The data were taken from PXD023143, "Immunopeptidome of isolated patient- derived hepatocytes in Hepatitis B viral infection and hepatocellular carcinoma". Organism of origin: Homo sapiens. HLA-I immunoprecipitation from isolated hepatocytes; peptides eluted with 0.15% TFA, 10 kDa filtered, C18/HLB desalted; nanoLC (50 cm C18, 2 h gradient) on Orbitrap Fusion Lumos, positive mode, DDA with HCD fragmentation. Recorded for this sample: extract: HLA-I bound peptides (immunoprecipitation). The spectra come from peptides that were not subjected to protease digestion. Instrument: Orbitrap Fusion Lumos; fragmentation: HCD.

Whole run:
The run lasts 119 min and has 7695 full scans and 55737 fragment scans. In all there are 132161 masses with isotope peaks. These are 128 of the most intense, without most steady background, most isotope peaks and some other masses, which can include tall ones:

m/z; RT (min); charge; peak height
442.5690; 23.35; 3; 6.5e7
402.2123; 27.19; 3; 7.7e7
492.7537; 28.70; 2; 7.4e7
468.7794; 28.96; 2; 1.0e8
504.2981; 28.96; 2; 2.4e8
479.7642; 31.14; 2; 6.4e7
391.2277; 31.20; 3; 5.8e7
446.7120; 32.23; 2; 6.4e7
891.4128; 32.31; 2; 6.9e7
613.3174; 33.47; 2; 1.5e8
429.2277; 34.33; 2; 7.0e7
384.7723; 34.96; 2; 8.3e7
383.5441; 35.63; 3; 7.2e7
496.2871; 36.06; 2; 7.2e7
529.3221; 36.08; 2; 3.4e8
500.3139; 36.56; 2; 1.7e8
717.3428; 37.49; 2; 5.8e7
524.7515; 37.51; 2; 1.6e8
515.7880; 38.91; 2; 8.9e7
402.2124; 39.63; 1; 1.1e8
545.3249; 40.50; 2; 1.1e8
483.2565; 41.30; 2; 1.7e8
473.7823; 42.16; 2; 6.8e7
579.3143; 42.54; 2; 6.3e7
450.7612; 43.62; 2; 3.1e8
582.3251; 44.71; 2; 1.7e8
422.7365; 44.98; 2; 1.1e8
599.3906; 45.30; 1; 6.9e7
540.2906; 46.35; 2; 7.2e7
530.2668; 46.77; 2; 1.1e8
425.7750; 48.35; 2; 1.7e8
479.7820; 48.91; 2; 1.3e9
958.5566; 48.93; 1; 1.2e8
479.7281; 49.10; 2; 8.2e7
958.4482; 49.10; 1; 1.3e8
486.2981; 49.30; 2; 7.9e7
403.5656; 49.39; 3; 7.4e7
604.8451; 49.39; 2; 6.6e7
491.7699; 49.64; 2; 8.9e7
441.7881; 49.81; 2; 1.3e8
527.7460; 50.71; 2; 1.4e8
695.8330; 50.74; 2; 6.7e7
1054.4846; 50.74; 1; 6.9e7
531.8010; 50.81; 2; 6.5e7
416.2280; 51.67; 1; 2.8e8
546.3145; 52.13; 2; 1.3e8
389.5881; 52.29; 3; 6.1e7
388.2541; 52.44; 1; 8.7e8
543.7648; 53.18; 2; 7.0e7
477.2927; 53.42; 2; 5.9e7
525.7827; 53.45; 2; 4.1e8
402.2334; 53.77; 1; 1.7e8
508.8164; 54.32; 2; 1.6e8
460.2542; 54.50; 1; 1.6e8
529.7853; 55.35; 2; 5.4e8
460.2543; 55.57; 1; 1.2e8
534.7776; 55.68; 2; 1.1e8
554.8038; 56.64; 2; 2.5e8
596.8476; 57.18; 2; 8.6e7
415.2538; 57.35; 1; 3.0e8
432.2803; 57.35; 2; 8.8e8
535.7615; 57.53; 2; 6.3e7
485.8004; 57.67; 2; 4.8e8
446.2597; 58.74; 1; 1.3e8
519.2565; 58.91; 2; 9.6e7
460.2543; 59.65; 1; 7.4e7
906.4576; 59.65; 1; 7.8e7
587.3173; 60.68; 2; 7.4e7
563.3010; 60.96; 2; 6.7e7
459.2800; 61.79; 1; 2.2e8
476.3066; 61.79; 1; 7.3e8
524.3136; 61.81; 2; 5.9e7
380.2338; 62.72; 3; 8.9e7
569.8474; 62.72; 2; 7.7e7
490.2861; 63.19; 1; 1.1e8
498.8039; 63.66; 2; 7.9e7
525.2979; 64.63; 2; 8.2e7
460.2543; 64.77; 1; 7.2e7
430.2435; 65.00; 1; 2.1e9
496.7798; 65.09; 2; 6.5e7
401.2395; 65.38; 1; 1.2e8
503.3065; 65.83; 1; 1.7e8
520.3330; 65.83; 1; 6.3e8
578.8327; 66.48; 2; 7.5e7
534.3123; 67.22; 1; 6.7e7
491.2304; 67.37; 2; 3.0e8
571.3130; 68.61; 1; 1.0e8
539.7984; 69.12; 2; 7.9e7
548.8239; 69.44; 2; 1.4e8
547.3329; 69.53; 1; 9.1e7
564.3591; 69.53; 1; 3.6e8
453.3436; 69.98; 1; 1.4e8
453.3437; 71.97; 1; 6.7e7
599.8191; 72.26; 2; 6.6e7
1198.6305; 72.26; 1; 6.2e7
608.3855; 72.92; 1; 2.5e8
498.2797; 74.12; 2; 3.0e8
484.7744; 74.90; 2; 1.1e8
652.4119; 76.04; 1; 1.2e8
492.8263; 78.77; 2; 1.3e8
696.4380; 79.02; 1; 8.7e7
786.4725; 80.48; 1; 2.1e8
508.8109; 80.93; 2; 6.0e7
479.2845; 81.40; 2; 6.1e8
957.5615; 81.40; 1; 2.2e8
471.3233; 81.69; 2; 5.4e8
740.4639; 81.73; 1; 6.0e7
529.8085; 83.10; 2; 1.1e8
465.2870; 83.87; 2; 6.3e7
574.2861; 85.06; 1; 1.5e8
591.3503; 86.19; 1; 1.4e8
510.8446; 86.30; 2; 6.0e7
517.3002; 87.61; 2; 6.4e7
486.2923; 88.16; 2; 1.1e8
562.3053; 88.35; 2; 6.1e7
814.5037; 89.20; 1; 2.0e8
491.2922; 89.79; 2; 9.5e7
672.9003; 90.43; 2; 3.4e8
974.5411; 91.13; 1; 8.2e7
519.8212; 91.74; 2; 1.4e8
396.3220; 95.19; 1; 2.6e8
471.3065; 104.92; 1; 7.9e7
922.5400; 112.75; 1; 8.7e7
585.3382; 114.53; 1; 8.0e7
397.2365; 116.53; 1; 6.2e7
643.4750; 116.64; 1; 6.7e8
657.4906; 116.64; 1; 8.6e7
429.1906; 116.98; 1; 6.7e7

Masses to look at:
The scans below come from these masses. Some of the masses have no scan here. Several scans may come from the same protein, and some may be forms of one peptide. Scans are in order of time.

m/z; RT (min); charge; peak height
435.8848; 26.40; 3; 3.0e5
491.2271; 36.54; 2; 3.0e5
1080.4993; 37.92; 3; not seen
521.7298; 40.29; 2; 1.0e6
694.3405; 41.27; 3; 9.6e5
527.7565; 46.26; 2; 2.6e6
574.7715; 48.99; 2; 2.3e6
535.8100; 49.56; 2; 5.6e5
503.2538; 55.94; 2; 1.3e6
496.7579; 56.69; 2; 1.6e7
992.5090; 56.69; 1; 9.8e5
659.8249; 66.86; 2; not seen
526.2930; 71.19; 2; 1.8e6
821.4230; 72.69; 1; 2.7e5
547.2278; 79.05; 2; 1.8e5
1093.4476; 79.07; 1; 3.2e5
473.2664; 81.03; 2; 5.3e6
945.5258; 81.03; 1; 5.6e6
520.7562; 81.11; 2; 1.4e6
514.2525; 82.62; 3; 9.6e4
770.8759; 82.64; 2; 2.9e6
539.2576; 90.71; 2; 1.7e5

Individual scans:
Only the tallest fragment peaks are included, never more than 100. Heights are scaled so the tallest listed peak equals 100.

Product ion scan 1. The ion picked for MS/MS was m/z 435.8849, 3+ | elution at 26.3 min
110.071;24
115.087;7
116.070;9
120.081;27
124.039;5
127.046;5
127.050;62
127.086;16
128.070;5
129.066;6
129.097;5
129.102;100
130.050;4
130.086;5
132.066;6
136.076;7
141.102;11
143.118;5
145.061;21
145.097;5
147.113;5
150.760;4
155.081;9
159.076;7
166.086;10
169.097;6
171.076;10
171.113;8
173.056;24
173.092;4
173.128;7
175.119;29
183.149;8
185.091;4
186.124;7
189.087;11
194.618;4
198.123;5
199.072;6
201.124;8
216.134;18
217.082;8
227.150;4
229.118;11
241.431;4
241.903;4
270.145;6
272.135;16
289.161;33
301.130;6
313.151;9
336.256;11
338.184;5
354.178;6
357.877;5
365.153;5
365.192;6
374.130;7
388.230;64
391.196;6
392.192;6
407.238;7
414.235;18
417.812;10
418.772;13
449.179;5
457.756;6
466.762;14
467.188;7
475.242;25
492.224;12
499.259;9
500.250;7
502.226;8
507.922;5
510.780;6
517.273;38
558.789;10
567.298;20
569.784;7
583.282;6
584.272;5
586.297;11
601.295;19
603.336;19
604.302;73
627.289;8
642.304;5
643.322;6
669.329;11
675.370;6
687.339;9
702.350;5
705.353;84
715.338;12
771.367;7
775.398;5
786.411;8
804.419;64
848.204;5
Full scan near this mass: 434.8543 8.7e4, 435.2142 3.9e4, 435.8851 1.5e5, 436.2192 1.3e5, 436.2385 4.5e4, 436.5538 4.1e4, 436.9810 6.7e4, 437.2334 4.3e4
Putative peptide: GDNSKVTSEVNR 0.99
Source protein: Flotillin-2 (FLOT2, Q14254)
Annotation: y1+ 175.119 | y2+ 289.161 | y3+ 388.230 | y3++ 194.618 | y4+ 517.273 | y5+ 604.302 | y6+ 705.353 | y7+ 804.419 | y8++ 466.762 | y10++ 567.298 | b2+ 173.056 | b4+ 374.130 | b5+ 502.226 | b6+ 601.295 | y2-NH3+ 272.135 | y4-H2O+ 499.259 | y4-NH3+ 500.250 | y5-H2O+ 586.297 | y6-H2O+ 687.339 | y7-H2O+ 786.411 | y8-H2O++ 457.756 | y10-NH3++ 558.789 | b6-H2O+ 583.282 | b6-NH3+ 584.272 | b8-H2O+ 771.367 | a2+ 145.061 | int. TS-H2O 171.076 | int. VT-CO 173.128 | int. TS 189.087 | int. SK-H2O 198.123 | int. SE-H2O 199.072 | int. VT 201.124 | int. SK 216.134 | int. SE 217.082 | int. EV 229.118

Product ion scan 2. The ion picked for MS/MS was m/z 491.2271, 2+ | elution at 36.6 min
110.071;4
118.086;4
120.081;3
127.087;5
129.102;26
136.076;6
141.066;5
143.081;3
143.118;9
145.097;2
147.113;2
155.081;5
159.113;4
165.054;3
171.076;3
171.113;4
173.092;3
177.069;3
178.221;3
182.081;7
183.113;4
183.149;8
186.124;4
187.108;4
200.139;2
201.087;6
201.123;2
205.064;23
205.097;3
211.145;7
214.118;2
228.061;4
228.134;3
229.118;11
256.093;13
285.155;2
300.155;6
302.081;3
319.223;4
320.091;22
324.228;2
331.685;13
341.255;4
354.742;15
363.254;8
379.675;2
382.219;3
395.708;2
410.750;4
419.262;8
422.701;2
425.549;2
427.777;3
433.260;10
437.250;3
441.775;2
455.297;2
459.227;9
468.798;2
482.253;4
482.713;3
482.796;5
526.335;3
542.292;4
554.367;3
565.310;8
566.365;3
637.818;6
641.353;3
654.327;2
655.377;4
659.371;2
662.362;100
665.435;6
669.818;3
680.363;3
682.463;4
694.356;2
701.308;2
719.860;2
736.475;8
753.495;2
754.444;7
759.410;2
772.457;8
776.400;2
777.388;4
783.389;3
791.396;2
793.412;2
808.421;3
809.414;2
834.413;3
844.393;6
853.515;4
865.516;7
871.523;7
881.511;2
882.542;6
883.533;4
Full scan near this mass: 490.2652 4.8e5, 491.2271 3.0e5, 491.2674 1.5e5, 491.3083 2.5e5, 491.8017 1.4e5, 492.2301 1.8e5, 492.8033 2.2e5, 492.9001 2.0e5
Putative peptide: M[Oxidation]GDPGARVY 0.99
Source protein: Nck-associated protein 5-like (NCKAP5L, Q9HCH0)
Annotation: y1+ 182.081 | y3+ 437.250 | y5+ 565.310 | y6+ 662.362 | y6++ 331.685 | y7+ 777.388 | y8+ 834.413 | b2+ 205.064 | b3+ 320.091 | b7+ 701.308 | b2-CH4SO+ 141.066 | b3-CH4SO+ 256.093 | b3-H2O+ 302.081 | a2+ 177.069 | prec-CH4SO++ 459.227 | prec-NH3++ 482.713 | int. PGAR 382.219 | immonium Y 136.076

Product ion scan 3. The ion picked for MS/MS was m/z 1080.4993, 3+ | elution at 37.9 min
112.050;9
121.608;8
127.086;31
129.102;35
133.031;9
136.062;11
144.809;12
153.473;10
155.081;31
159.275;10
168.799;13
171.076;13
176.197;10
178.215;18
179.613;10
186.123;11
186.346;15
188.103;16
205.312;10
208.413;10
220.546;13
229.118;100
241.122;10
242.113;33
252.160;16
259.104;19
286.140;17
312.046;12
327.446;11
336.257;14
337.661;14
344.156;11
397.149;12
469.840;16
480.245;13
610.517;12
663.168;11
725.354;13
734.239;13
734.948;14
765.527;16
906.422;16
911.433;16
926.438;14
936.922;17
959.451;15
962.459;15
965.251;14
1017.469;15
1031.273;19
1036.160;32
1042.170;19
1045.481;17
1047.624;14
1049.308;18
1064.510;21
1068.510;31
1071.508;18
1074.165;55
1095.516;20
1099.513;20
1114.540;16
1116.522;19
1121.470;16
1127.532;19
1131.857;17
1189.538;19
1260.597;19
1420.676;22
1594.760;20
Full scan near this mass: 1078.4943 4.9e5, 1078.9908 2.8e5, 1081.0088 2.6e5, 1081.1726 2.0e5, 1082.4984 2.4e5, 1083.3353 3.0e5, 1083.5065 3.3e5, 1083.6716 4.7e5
Putative peptide: unassigned

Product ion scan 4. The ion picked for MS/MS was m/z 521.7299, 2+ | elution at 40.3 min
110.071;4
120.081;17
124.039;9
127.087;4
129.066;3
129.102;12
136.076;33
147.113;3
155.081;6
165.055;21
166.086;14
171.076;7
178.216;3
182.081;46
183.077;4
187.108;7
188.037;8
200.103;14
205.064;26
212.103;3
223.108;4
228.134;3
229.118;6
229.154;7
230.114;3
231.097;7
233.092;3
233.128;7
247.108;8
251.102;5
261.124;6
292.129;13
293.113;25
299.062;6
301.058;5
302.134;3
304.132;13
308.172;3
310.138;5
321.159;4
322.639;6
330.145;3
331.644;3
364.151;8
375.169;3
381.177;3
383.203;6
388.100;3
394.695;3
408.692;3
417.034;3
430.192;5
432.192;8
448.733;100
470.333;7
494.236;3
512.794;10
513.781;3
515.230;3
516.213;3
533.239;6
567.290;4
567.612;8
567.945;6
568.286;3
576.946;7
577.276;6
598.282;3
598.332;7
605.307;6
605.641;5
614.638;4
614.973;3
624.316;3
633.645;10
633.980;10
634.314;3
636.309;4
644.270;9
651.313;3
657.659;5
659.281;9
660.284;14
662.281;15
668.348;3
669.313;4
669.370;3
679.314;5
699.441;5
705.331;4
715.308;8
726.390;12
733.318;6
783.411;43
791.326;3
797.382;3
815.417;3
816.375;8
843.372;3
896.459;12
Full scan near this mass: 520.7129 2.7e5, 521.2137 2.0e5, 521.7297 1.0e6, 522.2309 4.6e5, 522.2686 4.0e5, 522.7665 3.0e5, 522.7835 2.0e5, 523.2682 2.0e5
Putative peptide: GM[Oxidation]VQTEAQY 0.99
Source protein: Tyrosine-protein phosphatase non-receptor type 6 (PTPN6, P29350) (or a close relative)
Annotation: y1+ 182.081 | y2+ 310.138 | y3+ 381.177 | b2+ 205.064 | b3+ 304.132 | b4+ 432.192 | b5+ 533.239 | b6+ 662.281 | b7+ 733.318 | y2-H2O+ 292.129 | y2-NH3+ 293.113 | y3-NH3+ 364.151 | b5-H2O+ 515.230 | b5-NH3+ 516.213 | b6-CH4SO+ 598.282 | b6-H2O+ 644.270 | b7-H2O+ 715.308 | b8-CH4SO+ 797.382 | b8-H2O+ 843.372 | int. TEA 302.134 | int. M[Oxidation]VQ 375.169 | int. QTEA 430.192 | immonium Y 136.076

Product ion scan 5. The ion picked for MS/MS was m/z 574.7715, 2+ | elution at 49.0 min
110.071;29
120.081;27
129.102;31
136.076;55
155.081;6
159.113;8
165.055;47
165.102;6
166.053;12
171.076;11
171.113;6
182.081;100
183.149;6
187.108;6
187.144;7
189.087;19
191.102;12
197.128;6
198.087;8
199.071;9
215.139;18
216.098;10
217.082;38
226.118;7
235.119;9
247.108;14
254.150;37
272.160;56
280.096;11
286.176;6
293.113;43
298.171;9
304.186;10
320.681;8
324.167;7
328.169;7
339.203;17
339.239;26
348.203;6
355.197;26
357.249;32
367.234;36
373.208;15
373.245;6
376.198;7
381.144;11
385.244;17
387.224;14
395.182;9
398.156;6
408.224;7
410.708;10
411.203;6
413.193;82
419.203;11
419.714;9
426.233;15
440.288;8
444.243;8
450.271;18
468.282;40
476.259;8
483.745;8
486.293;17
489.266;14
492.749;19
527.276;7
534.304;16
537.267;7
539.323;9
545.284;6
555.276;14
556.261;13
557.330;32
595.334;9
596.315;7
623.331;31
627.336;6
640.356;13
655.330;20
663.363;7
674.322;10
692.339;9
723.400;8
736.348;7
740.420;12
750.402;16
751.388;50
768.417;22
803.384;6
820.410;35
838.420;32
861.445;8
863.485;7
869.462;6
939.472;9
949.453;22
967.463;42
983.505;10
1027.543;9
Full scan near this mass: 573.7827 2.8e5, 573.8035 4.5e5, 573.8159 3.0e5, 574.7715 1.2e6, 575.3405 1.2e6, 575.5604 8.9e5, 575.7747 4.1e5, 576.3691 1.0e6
Putative peptide: FQHPLQSEY 0.99
Source protein: Integrin beta-4 (ITGB4, P16144)
Annotation: y1+ 182.081 | y3+ 398.156 | y6+ 736.348 | b3+ 413.193 | b5+ 623.331 | b6+ 751.388 | b6++ 376.198 | b7+ 838.420 | b7++ 419.714 | b8+ 967.463 | y2-H2O+ 293.113 | b3-H2O+ 395.182 | b7-H2O+ 820.410 | b7-H2O++ 410.708 | b7-NH3++ 411.203 | b8-H2O+ 949.453 | a5+ 595.334 | a8+ 939.472 | int. PLQ 339.203 | int. HPL 348.203 | int. PLQS 426.233 | int. QHPL 476.259 | int. PLQSE 555.276 | immonium H 110.071 | immonium F 120.081 | immonium Y 136.076

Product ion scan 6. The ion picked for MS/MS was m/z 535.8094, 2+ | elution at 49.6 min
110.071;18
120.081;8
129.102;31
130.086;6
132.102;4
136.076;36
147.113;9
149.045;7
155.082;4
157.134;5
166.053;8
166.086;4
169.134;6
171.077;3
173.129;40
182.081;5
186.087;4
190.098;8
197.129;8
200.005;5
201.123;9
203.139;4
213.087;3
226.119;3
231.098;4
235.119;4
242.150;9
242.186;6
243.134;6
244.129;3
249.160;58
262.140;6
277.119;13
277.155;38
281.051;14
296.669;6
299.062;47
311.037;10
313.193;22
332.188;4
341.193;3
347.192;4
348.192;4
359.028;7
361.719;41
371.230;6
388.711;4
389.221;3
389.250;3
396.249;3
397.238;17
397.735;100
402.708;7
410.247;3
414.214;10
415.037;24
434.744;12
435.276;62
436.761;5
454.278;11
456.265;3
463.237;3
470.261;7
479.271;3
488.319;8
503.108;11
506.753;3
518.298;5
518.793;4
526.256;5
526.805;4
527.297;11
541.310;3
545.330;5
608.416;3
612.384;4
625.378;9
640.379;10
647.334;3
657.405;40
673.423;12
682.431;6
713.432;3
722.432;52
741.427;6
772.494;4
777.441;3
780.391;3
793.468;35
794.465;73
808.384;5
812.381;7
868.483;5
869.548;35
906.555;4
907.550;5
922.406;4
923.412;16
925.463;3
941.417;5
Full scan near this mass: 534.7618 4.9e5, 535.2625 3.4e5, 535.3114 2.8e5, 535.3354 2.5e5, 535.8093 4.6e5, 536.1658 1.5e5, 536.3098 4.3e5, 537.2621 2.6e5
Putative peptide: YLHGRLQAL 0.99
Source protein: Alanine--glyoxylate aminotransferase (AGXT, P21549)
Annotation: y1+ 132.102 | y2+ 203.139 | y6+ 657.405 | y7+ 794.465 | y7++ 397.735 | y8+ 907.550 | y8++ 454.278 | b2+ 277.155 | b3+ 414.214 | b7+ 868.483 | b7++ 434.744 | b8++ 470.261 | y6-NH3+ 640.379 | y7-NH3+ 777.441 | y7-NH3++ 389.221 | a2+ 249.160 | prec-H2O++ 526.805 | prec-NH3++ 527.297 | immonium H 110.071 | immonium Y 136.076

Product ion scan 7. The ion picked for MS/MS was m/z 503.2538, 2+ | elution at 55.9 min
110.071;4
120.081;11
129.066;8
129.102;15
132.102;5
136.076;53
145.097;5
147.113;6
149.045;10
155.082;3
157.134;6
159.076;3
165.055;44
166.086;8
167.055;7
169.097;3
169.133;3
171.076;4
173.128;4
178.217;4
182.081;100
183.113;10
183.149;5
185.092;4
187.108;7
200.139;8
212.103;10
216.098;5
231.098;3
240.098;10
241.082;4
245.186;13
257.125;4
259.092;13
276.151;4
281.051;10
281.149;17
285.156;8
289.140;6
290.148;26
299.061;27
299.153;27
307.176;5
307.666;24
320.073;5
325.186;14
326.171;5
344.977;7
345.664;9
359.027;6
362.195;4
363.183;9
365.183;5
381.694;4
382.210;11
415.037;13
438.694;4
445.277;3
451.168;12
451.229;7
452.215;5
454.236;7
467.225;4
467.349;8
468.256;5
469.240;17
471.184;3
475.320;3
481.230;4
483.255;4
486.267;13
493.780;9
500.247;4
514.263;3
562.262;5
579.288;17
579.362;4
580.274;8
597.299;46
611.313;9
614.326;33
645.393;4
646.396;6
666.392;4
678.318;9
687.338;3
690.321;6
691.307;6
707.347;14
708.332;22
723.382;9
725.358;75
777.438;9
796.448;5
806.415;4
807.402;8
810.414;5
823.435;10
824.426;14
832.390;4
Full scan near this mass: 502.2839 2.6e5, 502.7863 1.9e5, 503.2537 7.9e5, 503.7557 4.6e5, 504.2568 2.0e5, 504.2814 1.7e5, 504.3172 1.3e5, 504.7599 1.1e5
Putative peptide: NPLGSQQVY 0.98
Source protein: Sialic acid-binding Ig-like lectin 9 (SIGLEC9, Q9Y336)
Annotation: y1+ 182.081 | y2+ 281.149 | b2+ 212.103 | b3+ 325.186 | b4+ 382.210 | b5+ 469.240 | b6+ 597.299 | b7+ 725.358 | b8+ 824.426 | b3-H2O+ 307.176 | b4-NH3+ 365.183 | b5-H2O+ 451.229 | b5-NH3+ 452.215 | b6-H2O+ 579.288 | b6-NH3+ 580.274 | b7-H2O+ 707.347 | b7-NH3+ 708.332 | b8-H2O+ 806.415 | b8-NH3+ 807.402 | int. SQ 216.098 | int. QQ 257.125 | int. PLGSQ 483.255 | int. PLGSQQ 611.313 | immonium Y 136.076

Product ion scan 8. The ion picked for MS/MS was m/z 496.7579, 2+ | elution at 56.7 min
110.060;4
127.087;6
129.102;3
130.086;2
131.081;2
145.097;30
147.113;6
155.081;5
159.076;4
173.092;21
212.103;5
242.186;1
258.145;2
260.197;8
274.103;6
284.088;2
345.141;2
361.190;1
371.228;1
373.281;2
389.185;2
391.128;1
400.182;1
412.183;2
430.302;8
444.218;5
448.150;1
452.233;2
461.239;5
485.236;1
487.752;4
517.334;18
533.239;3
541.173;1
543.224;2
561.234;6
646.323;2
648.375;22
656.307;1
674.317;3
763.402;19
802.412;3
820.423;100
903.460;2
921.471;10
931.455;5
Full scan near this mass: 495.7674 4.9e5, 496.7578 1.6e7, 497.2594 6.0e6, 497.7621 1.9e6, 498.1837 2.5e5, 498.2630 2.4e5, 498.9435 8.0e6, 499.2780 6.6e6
Putative peptide: ATGDMSGLLK 0.99
Source protein: Angio-associated migratory cell protein (AAMP, Q13685)
Annotation: y1+ 147.113 | y2+ 260.197 | y3+ 373.281 | y4+ 430.302 | y5+ 517.334 | y6+ 648.375 | y7+ 763.402 | y8+ 820.423 | y9+ 921.471 | y9++ 461.239 | b2+ 173.092 | b4+ 345.141 | y1-H2O+ 129.102 | y1-NH3+ 130.086 | y2-H2O+ 242.186 | y8-H2O+ 802.412 | y9-H2O+ 903.460 | y9-H2O++ 452.233 | b2-H2O+ 155.081 | b3-H2O+ 212.103 | a2+ 145.097 | prec-H2O++ 487.752 | int. TG-CO 131.081 | int. TG 159.076 | int. SGL 258.145 | int. TGD 274.103 | int. SGLL 371.228 | int. MSGL 389.185 | int. GDMS 391.128

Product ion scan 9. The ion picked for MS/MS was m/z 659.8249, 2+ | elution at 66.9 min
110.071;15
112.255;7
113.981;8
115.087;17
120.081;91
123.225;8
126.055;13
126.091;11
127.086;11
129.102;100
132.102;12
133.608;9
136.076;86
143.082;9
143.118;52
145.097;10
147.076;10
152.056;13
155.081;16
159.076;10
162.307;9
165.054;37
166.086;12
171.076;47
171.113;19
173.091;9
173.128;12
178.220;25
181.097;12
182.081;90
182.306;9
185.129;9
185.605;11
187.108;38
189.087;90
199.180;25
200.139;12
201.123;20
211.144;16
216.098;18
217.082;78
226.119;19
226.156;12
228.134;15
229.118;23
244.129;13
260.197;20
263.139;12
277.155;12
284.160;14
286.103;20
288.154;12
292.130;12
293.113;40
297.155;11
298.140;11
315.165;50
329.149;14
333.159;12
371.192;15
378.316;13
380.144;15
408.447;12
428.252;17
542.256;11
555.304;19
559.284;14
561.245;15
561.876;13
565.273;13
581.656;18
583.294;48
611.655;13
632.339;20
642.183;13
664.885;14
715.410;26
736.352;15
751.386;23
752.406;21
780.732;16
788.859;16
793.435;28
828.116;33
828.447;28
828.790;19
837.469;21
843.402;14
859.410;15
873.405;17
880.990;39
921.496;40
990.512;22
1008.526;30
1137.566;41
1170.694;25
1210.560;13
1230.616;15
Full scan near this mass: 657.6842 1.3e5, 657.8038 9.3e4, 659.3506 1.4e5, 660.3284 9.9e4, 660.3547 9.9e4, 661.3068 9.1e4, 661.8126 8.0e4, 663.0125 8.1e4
Relative to scan 5, this peptide measures about 170.11 Da heavier. The peaks in common include that scan's y1+ and y6+. Shifted by that mass: scan 5's b3+ to 583.294 (b5+ here), b5+ to 793.435 (b7+ here), b6+ to 921.496 (b8+ here), b7+ to 1008.526 (b9+ here), b8+ to 1137.566 (b10+ here).
Putative peptide: GLFQHPLQSEY 0.99
Source protein: Integrin beta-4 (ITGB4, P16144)
Annotation: y1+ 182.081 | y6+ 736.352 | y7+ 873.405 | b2+ 171.113 | b5+ 583.294 | b7+ 793.435 | b8+ 921.496 | b9+ 1008.526 | b10+ 1137.566 | y2-H2O+ 293.113 | y3-H2O+ 380.144 | b9-H2O+ 990.512 | a2+ 143.118 | a5+ 555.304 | immonium H 110.071 | immonium F 120.081 | immonium Y 136.076

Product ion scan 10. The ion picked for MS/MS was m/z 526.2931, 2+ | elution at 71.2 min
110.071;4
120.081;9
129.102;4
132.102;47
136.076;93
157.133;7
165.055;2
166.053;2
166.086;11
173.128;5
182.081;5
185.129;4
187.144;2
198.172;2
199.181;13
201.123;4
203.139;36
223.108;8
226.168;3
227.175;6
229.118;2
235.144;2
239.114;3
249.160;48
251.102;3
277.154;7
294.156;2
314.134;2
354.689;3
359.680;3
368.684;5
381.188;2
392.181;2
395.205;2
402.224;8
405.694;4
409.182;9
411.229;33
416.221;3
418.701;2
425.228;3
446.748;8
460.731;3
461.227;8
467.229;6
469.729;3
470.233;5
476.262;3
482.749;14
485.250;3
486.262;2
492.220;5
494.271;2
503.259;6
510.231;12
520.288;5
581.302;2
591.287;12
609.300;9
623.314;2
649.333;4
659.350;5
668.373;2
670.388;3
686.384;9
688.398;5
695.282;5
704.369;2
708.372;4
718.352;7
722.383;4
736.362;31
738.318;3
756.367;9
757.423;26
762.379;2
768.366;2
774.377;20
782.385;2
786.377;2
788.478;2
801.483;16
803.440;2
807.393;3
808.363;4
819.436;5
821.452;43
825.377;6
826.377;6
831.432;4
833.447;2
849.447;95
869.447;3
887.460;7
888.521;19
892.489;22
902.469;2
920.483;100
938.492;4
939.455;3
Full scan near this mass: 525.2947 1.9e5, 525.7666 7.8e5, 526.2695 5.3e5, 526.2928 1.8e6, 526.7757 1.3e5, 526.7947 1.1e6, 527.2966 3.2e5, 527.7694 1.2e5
Putative peptide: YSLRESLAL 0.99
Source protein: Alanine--glyoxylate aminotransferase (AGXT, P21549)
Annotation: y1+ 132.102 | y2+ 203.139 | y6+ 688.398 | y7+ 801.483 | y8+ 888.521 | b2+ 251.102 | b4+ 520.288 | b5+ 649.333 | b6+ 736.362 | b6++ 368.684 | b7+ 849.447 | b7++ 425.228 | b8+ 920.483 | y2-H2O+ 185.129 | y6-H2O+ 670.388 | b4-NH3+ 503.259 | b6-H2O+ 718.352 | b6-H2O++ 359.680 | b7-H2O+ 831.432 | b7-H2O++ 416.221 | b8-H2O+ 902.469 | a2+ 223.108 | a6+ 708.372 | a7+ 821.452 | a8+ 892.489 | int. SL-CO 173.128 | int. SL 201.123 | immonium Y 136.076
Probably co-isolated: YLDGVHTVF, 2+, precursor 525.77. Ions: y1+ 166.086 | b2+ 277.154 | b3+ 392.181 | y6+ 659.350 | y7+ 774.377 | b7+ 786.377 | y8+ 887.460

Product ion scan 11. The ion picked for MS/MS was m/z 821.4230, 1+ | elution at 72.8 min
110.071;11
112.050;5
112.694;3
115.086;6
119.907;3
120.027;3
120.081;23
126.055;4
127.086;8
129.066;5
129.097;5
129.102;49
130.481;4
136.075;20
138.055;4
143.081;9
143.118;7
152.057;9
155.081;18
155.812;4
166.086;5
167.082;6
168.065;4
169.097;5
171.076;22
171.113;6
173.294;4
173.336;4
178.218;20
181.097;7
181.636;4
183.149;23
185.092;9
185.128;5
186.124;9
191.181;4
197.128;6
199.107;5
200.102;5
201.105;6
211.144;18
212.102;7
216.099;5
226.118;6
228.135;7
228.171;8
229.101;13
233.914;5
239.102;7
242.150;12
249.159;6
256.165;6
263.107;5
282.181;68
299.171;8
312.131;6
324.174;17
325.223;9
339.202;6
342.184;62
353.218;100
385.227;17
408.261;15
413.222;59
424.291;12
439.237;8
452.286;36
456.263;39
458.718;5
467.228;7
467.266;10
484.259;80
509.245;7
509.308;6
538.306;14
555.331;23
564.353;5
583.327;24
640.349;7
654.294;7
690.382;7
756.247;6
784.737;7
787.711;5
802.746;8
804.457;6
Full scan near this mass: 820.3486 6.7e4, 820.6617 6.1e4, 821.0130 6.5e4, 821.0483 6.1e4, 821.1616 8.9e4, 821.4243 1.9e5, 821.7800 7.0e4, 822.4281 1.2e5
Putative peptide: MPLAAVGY 0.99
Source protein: Angio-associated migratory cell protein (AAMP, Q13685)
Annotation: y2+ 239.102 | y7+ 690.382 | b2+ 229.101 | b3+ 342.184 | b4+ 413.222 | b5+ 484.259 | b6+ 583.327 | b7+ 640.349 | a2+ 201.105 | a4+ 385.227 | a5+ 456.263 | a6+ 555.331 | int. AVG 228.135 | int. AAV 242.150 | int. LAA 256.165 | int. PLA 282.181 | int. AAVG 299.171 | int. PLAA 353.218 | int. PLAAV 452.286 | int. PLAAVG 509.308 | immonium Y 136.075

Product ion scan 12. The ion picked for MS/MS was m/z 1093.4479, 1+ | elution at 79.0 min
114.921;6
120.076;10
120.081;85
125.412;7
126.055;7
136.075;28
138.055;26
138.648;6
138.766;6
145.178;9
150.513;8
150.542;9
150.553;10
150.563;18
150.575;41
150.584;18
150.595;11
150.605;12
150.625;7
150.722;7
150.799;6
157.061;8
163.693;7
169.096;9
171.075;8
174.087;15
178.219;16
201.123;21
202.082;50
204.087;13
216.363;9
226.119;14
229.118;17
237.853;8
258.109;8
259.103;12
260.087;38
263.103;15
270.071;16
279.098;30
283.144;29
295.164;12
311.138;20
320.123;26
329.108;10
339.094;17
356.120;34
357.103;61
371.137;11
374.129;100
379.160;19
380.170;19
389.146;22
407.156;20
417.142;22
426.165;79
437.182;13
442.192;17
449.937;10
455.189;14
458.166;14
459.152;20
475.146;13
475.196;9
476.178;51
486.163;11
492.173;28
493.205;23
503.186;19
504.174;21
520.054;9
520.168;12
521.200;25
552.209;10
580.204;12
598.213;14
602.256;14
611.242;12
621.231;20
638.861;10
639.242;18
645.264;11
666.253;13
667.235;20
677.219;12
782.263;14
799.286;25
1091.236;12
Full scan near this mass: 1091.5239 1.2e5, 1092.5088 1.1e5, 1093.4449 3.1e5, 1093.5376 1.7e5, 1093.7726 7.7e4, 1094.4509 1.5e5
Putative peptide: NSGDFYDLY 0.99
Source protein: Tyrosine-protein phosphatase non-receptor type 6 (PTPN6, P29350)
Annotation: y2+ 295.164 | b2+ 202.082 | b3+ 259.103 | b4+ 374.129 | b5+ 521.200 | b7+ 799.286 | b4-H2O+ 356.120 | b4-NH3+ 357.103 | b5-H2O+ 503.186 | b5-NH3+ 504.174 | b6-H2O+ 666.253 | b6-NH3+ 667.235 | b7-NH3+ 782.263 | a2+ 174.087 | a5+ 493.205 | int. SGD 260.087 | int. GDF 320.123 | int. SGDF 407.156 | int. DFY 426.165 | immonium F 120.081 | immonium Y 136.075

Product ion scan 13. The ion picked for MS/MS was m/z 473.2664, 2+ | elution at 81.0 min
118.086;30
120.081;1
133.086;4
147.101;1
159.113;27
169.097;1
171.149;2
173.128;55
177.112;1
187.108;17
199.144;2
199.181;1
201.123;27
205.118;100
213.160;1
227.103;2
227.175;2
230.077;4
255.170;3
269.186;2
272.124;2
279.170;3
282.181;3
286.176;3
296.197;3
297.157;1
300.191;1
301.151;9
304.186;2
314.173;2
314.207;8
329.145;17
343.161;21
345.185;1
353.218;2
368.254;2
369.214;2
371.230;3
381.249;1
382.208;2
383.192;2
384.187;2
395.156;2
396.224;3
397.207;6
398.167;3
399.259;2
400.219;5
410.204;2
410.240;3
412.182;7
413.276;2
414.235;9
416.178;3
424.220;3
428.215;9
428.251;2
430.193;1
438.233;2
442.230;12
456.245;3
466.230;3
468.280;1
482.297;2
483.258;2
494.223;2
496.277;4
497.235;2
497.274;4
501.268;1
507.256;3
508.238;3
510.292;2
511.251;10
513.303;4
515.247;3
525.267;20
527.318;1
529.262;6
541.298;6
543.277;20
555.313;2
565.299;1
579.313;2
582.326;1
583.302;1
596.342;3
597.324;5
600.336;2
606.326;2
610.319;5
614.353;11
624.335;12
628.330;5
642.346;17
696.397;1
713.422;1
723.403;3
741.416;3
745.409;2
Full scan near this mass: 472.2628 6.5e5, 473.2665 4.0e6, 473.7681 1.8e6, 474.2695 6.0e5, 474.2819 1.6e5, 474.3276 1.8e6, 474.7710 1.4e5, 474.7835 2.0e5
Putative peptide: SLLGGDVVSV 0.99
Source protein: TSC22 domain family protein 3 (TSC22D3, Q99576)
Annotation: y1+ 118.086 | y2+ 205.118 | y3+ 304.186 | y8+ 745.409 | b2+ 201.123 | b3+ 314.207 | b4+ 371.230 | b5+ 428.251 | b6+ 543.277 | b7+ 642.346 | b8+ 741.416 | y2-H2O+ 187.108 | y3-H2O+ 286.176 | b3-H2O+ 296.197 | b4-H2O+ 353.218 | b5-H2O+ 410.240 | b6-H2O+ 525.267 | b7-H2O+ 624.335 | b8-H2O+ 723.403 | a2+ 173.128 | a7+ 614.353 | a8+ 713.422 | int. VV-CO 171.149 | int. VV 199.144 | int. LL-CO 199.181 | int. LL 227.175 | int. GGD 230.077 | int. GDV 272.124 | int. DVV 314.173 | int. GGDV 329.145 | int. LGGD 343.161

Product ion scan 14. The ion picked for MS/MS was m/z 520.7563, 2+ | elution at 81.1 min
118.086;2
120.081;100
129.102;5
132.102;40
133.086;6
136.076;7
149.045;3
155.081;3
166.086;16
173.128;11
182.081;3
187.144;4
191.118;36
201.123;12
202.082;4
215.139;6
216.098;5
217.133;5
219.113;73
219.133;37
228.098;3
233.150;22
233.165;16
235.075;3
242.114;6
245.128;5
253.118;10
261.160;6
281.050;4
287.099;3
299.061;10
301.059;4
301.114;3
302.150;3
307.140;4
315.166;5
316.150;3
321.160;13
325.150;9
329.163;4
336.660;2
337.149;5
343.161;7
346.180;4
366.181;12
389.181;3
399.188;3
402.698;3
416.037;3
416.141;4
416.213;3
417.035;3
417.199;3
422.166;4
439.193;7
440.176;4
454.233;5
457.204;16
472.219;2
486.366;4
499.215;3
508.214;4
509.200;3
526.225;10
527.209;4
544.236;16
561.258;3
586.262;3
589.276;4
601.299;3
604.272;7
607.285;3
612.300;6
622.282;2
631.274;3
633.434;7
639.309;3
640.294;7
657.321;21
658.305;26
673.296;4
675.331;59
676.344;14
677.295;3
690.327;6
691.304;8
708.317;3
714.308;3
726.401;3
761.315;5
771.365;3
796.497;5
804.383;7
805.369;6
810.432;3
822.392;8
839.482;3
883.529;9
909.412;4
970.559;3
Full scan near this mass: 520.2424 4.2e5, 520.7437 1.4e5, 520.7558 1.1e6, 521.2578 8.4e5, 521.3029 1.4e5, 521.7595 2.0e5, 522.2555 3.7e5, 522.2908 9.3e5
Putative peptide: FAFPGSTNSL 0.99
Source protein: Integrin beta-4 (ITGB4, P16144)
Annotation: y1+ 132.102 | y2+ 219.133 | y7+ 675.331 | b2+ 219.113 | b3+ 366.181 | b6+ 607.285 | b9+ 909.412 | y2-H2O+ 201.123 | y3-H2O+ 315.166 | y3-NH3+ 316.150 | y4-H2O+ 416.213 | y4-NH3+ 417.199 | y7-H2O+ 657.321 | y7-NH3+ 658.305 | y8-NH3+ 805.369 | b6-H2O+ 589.276 | b7-H2O+ 690.327 | a2+ 191.118 | int. PG 155.081 | int. NS 202.082 | int. TN 216.098 | int. FP-CO 217.133 | int. PGS 242.114 | int. FP 245.128 | int. FPG 302.150 | int. PGST 343.161 | int. FPGS 389.181 | int. PGSTN 457.204 | int. PGSTNS 544.236 | immonium F 120.081

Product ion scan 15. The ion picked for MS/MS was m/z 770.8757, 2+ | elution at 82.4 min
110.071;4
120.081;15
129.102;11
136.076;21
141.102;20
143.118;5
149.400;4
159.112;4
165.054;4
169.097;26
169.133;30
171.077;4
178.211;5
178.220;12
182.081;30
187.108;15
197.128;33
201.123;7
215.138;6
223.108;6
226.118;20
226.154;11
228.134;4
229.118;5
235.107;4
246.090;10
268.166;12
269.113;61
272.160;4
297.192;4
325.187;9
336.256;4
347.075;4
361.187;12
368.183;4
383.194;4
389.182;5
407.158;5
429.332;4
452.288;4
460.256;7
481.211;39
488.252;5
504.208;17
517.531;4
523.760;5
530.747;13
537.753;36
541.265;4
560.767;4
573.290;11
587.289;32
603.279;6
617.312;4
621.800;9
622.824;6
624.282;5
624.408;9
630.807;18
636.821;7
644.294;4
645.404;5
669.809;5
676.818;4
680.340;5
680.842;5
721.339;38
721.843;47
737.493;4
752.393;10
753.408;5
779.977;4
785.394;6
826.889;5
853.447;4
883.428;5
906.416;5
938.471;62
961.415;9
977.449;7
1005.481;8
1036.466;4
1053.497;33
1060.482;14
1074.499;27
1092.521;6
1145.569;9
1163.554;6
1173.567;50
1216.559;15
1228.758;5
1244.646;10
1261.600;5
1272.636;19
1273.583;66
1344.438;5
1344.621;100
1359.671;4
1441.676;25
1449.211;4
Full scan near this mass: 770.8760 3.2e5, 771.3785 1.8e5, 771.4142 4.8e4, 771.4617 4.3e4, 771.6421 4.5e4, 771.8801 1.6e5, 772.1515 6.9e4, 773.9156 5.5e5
Putative peptide: VPAGYDWRDIVSY 0.99
Source protein: Alanine--glyoxylate aminotransferase (AGXT, P21549)
Annotation: y1+ 182.081 | y2+ 269.113 | y3+ 368.183 | y6+ 752.393 | y7+ 938.471 | y8+ 1053.497 | y9+ 1216.559 | y10+ 1273.583 | y11+ 1344.621 | y12+ 1441.676 | y12++ 721.339 | b2+ 197.128 | b3+ 268.166 | b4+ 325.187 | b5+ 488.252 | b6+ 603.279 | b9+ 1060.482 | b9++ 530.747 | b10+ 1173.567 | b10++ 587.289 | b11+ 1272.636 | b11++ 636.821 | b12+ 1359.671 | b12++ 680.340 | y8-NH3+ 1036.466 | a2+ 169.133 | a4+ 297.192 | a5+ 460.256 | a10+ 1145.569 | a11+ 1244.646 | int. PA-CO 141.102 | int. VS-CO 159.112 | int. PA 169.097 | int. VS 187.108 | int. DI-CO 201.123 | int. PAG 226.118 | int. DI 229.118 | int. PAGY 389.182 | int. AGYD 407.158 | int. PAGYD 504.208 | immonium Y 136.076 | b12++ isotope 680.842 | y12++ isotope 721.843

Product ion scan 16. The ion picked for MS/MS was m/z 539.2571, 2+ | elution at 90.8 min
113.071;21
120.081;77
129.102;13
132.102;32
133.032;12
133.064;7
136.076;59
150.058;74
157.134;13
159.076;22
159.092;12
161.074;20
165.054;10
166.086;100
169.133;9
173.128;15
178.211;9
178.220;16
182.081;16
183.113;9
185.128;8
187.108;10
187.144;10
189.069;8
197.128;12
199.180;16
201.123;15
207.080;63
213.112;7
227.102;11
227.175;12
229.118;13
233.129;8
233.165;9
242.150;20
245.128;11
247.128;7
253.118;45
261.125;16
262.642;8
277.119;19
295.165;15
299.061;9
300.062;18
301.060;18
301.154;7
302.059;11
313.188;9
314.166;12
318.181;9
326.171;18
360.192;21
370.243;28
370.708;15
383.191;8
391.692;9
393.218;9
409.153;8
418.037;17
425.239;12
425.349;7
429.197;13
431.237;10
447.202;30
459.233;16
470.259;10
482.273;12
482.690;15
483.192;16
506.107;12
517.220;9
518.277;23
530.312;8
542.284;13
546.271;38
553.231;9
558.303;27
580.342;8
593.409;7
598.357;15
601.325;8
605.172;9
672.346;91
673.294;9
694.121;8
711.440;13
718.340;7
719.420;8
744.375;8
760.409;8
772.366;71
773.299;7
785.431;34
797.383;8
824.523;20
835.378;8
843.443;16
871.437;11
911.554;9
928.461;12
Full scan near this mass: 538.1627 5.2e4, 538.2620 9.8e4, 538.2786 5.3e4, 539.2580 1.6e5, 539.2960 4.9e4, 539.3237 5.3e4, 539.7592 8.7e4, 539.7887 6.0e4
Putative peptide: VPYWPEVGM 0.99
Source protein: Tyrosine-protein phosphatase non-receptor type 6 (PTPN6, P29350)
Annotation: y1+ 150.058 | y2+ 207.080 | b2+ 197.128 | b3+ 360.192 | b4+ 546.271 | b6+ 772.366 | b7+ 871.437 | b8+ 928.461 | y2-H2O+ 189.069 | a2+ 169.133 | a4+ 518.277 | a6+ 744.375 | a7+ 843.443 | int. PEV 326.171 | int. PEVG 383.191 | int. PYW 447.202 | int. PYWPE 673.294 | immonium Y 136.076 | immonium W 159.092

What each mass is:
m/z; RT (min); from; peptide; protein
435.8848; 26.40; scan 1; GDNSKVTSEVNR; FLOT2
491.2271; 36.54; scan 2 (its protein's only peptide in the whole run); M[Oxidation]GDPGARVY; NCKAP5L (rests on one peptide)
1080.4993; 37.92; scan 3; unknown; -
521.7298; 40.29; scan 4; GM[Oxidation]VQTEAQY; PTPN6 (or a close relative)
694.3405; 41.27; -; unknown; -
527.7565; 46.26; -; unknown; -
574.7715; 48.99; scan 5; FQHPLQSEY; ITGB4
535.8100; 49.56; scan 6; YLHGRLQAL; AGXT
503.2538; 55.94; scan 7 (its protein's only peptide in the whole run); NPLGSQQVY; SIGLEC9 (rests on one peptide)
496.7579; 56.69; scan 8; ATGDMSGLLK; AAMP
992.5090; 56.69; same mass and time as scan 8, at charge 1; ATGDMSGLLK; AAMP
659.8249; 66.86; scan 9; GLFQHPLQSEY; ITGB4
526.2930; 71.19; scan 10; YSLRESLAL; AGXT
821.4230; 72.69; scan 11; MPLAAVGY; AAMP
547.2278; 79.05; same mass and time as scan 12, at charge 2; NSGDFYDLY; PTPN6
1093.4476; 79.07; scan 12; NSGDFYDLY; PTPN6
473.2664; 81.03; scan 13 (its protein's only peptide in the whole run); SLLGGDVVSV; TSC22D3 (rests on one peptide)
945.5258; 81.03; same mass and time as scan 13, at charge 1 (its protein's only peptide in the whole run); SLLGGDVVSV; TSC22D3 (rests on one peptide)
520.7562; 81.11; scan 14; FAFPGSTNSL; ITGB4
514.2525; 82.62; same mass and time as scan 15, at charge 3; VPAGYDWRDIVSY; AGXT
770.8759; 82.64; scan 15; VPAGYDWRDIVSY; AGXT
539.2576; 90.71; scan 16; VPYWPEVGM; PTPN6

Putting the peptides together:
- Scans 4, 12 and 16: 3 peptides of Tyrosine-protein phosphatase non-receptor type 6 (PTPN6, P29350). These scans cover residues 56-64, 362-370 and 497-505 of its 595 residues. 1 of the peptides could also come from a close relative.
- Scans 5, 9 and 14: 3 peptides of Integrin beta-4 (ITGB4, P16144). These scans cover residues 1449-1458 and 1750-1760 of its 1822 residues.
- Scans 6, 10 and 15: 3 peptides of Alanine--glyoxylate aminotransferase (AGXT, P21549). These scans cover residues 270-278, 297-305 and 326-338 of its 392 residues.
- Scans 8 and 11: 2 peptides of Angio-associated migratory cell protein (AAMP, Q13685). These scans cover residues 150-159 and 329-336 of its 434 residues.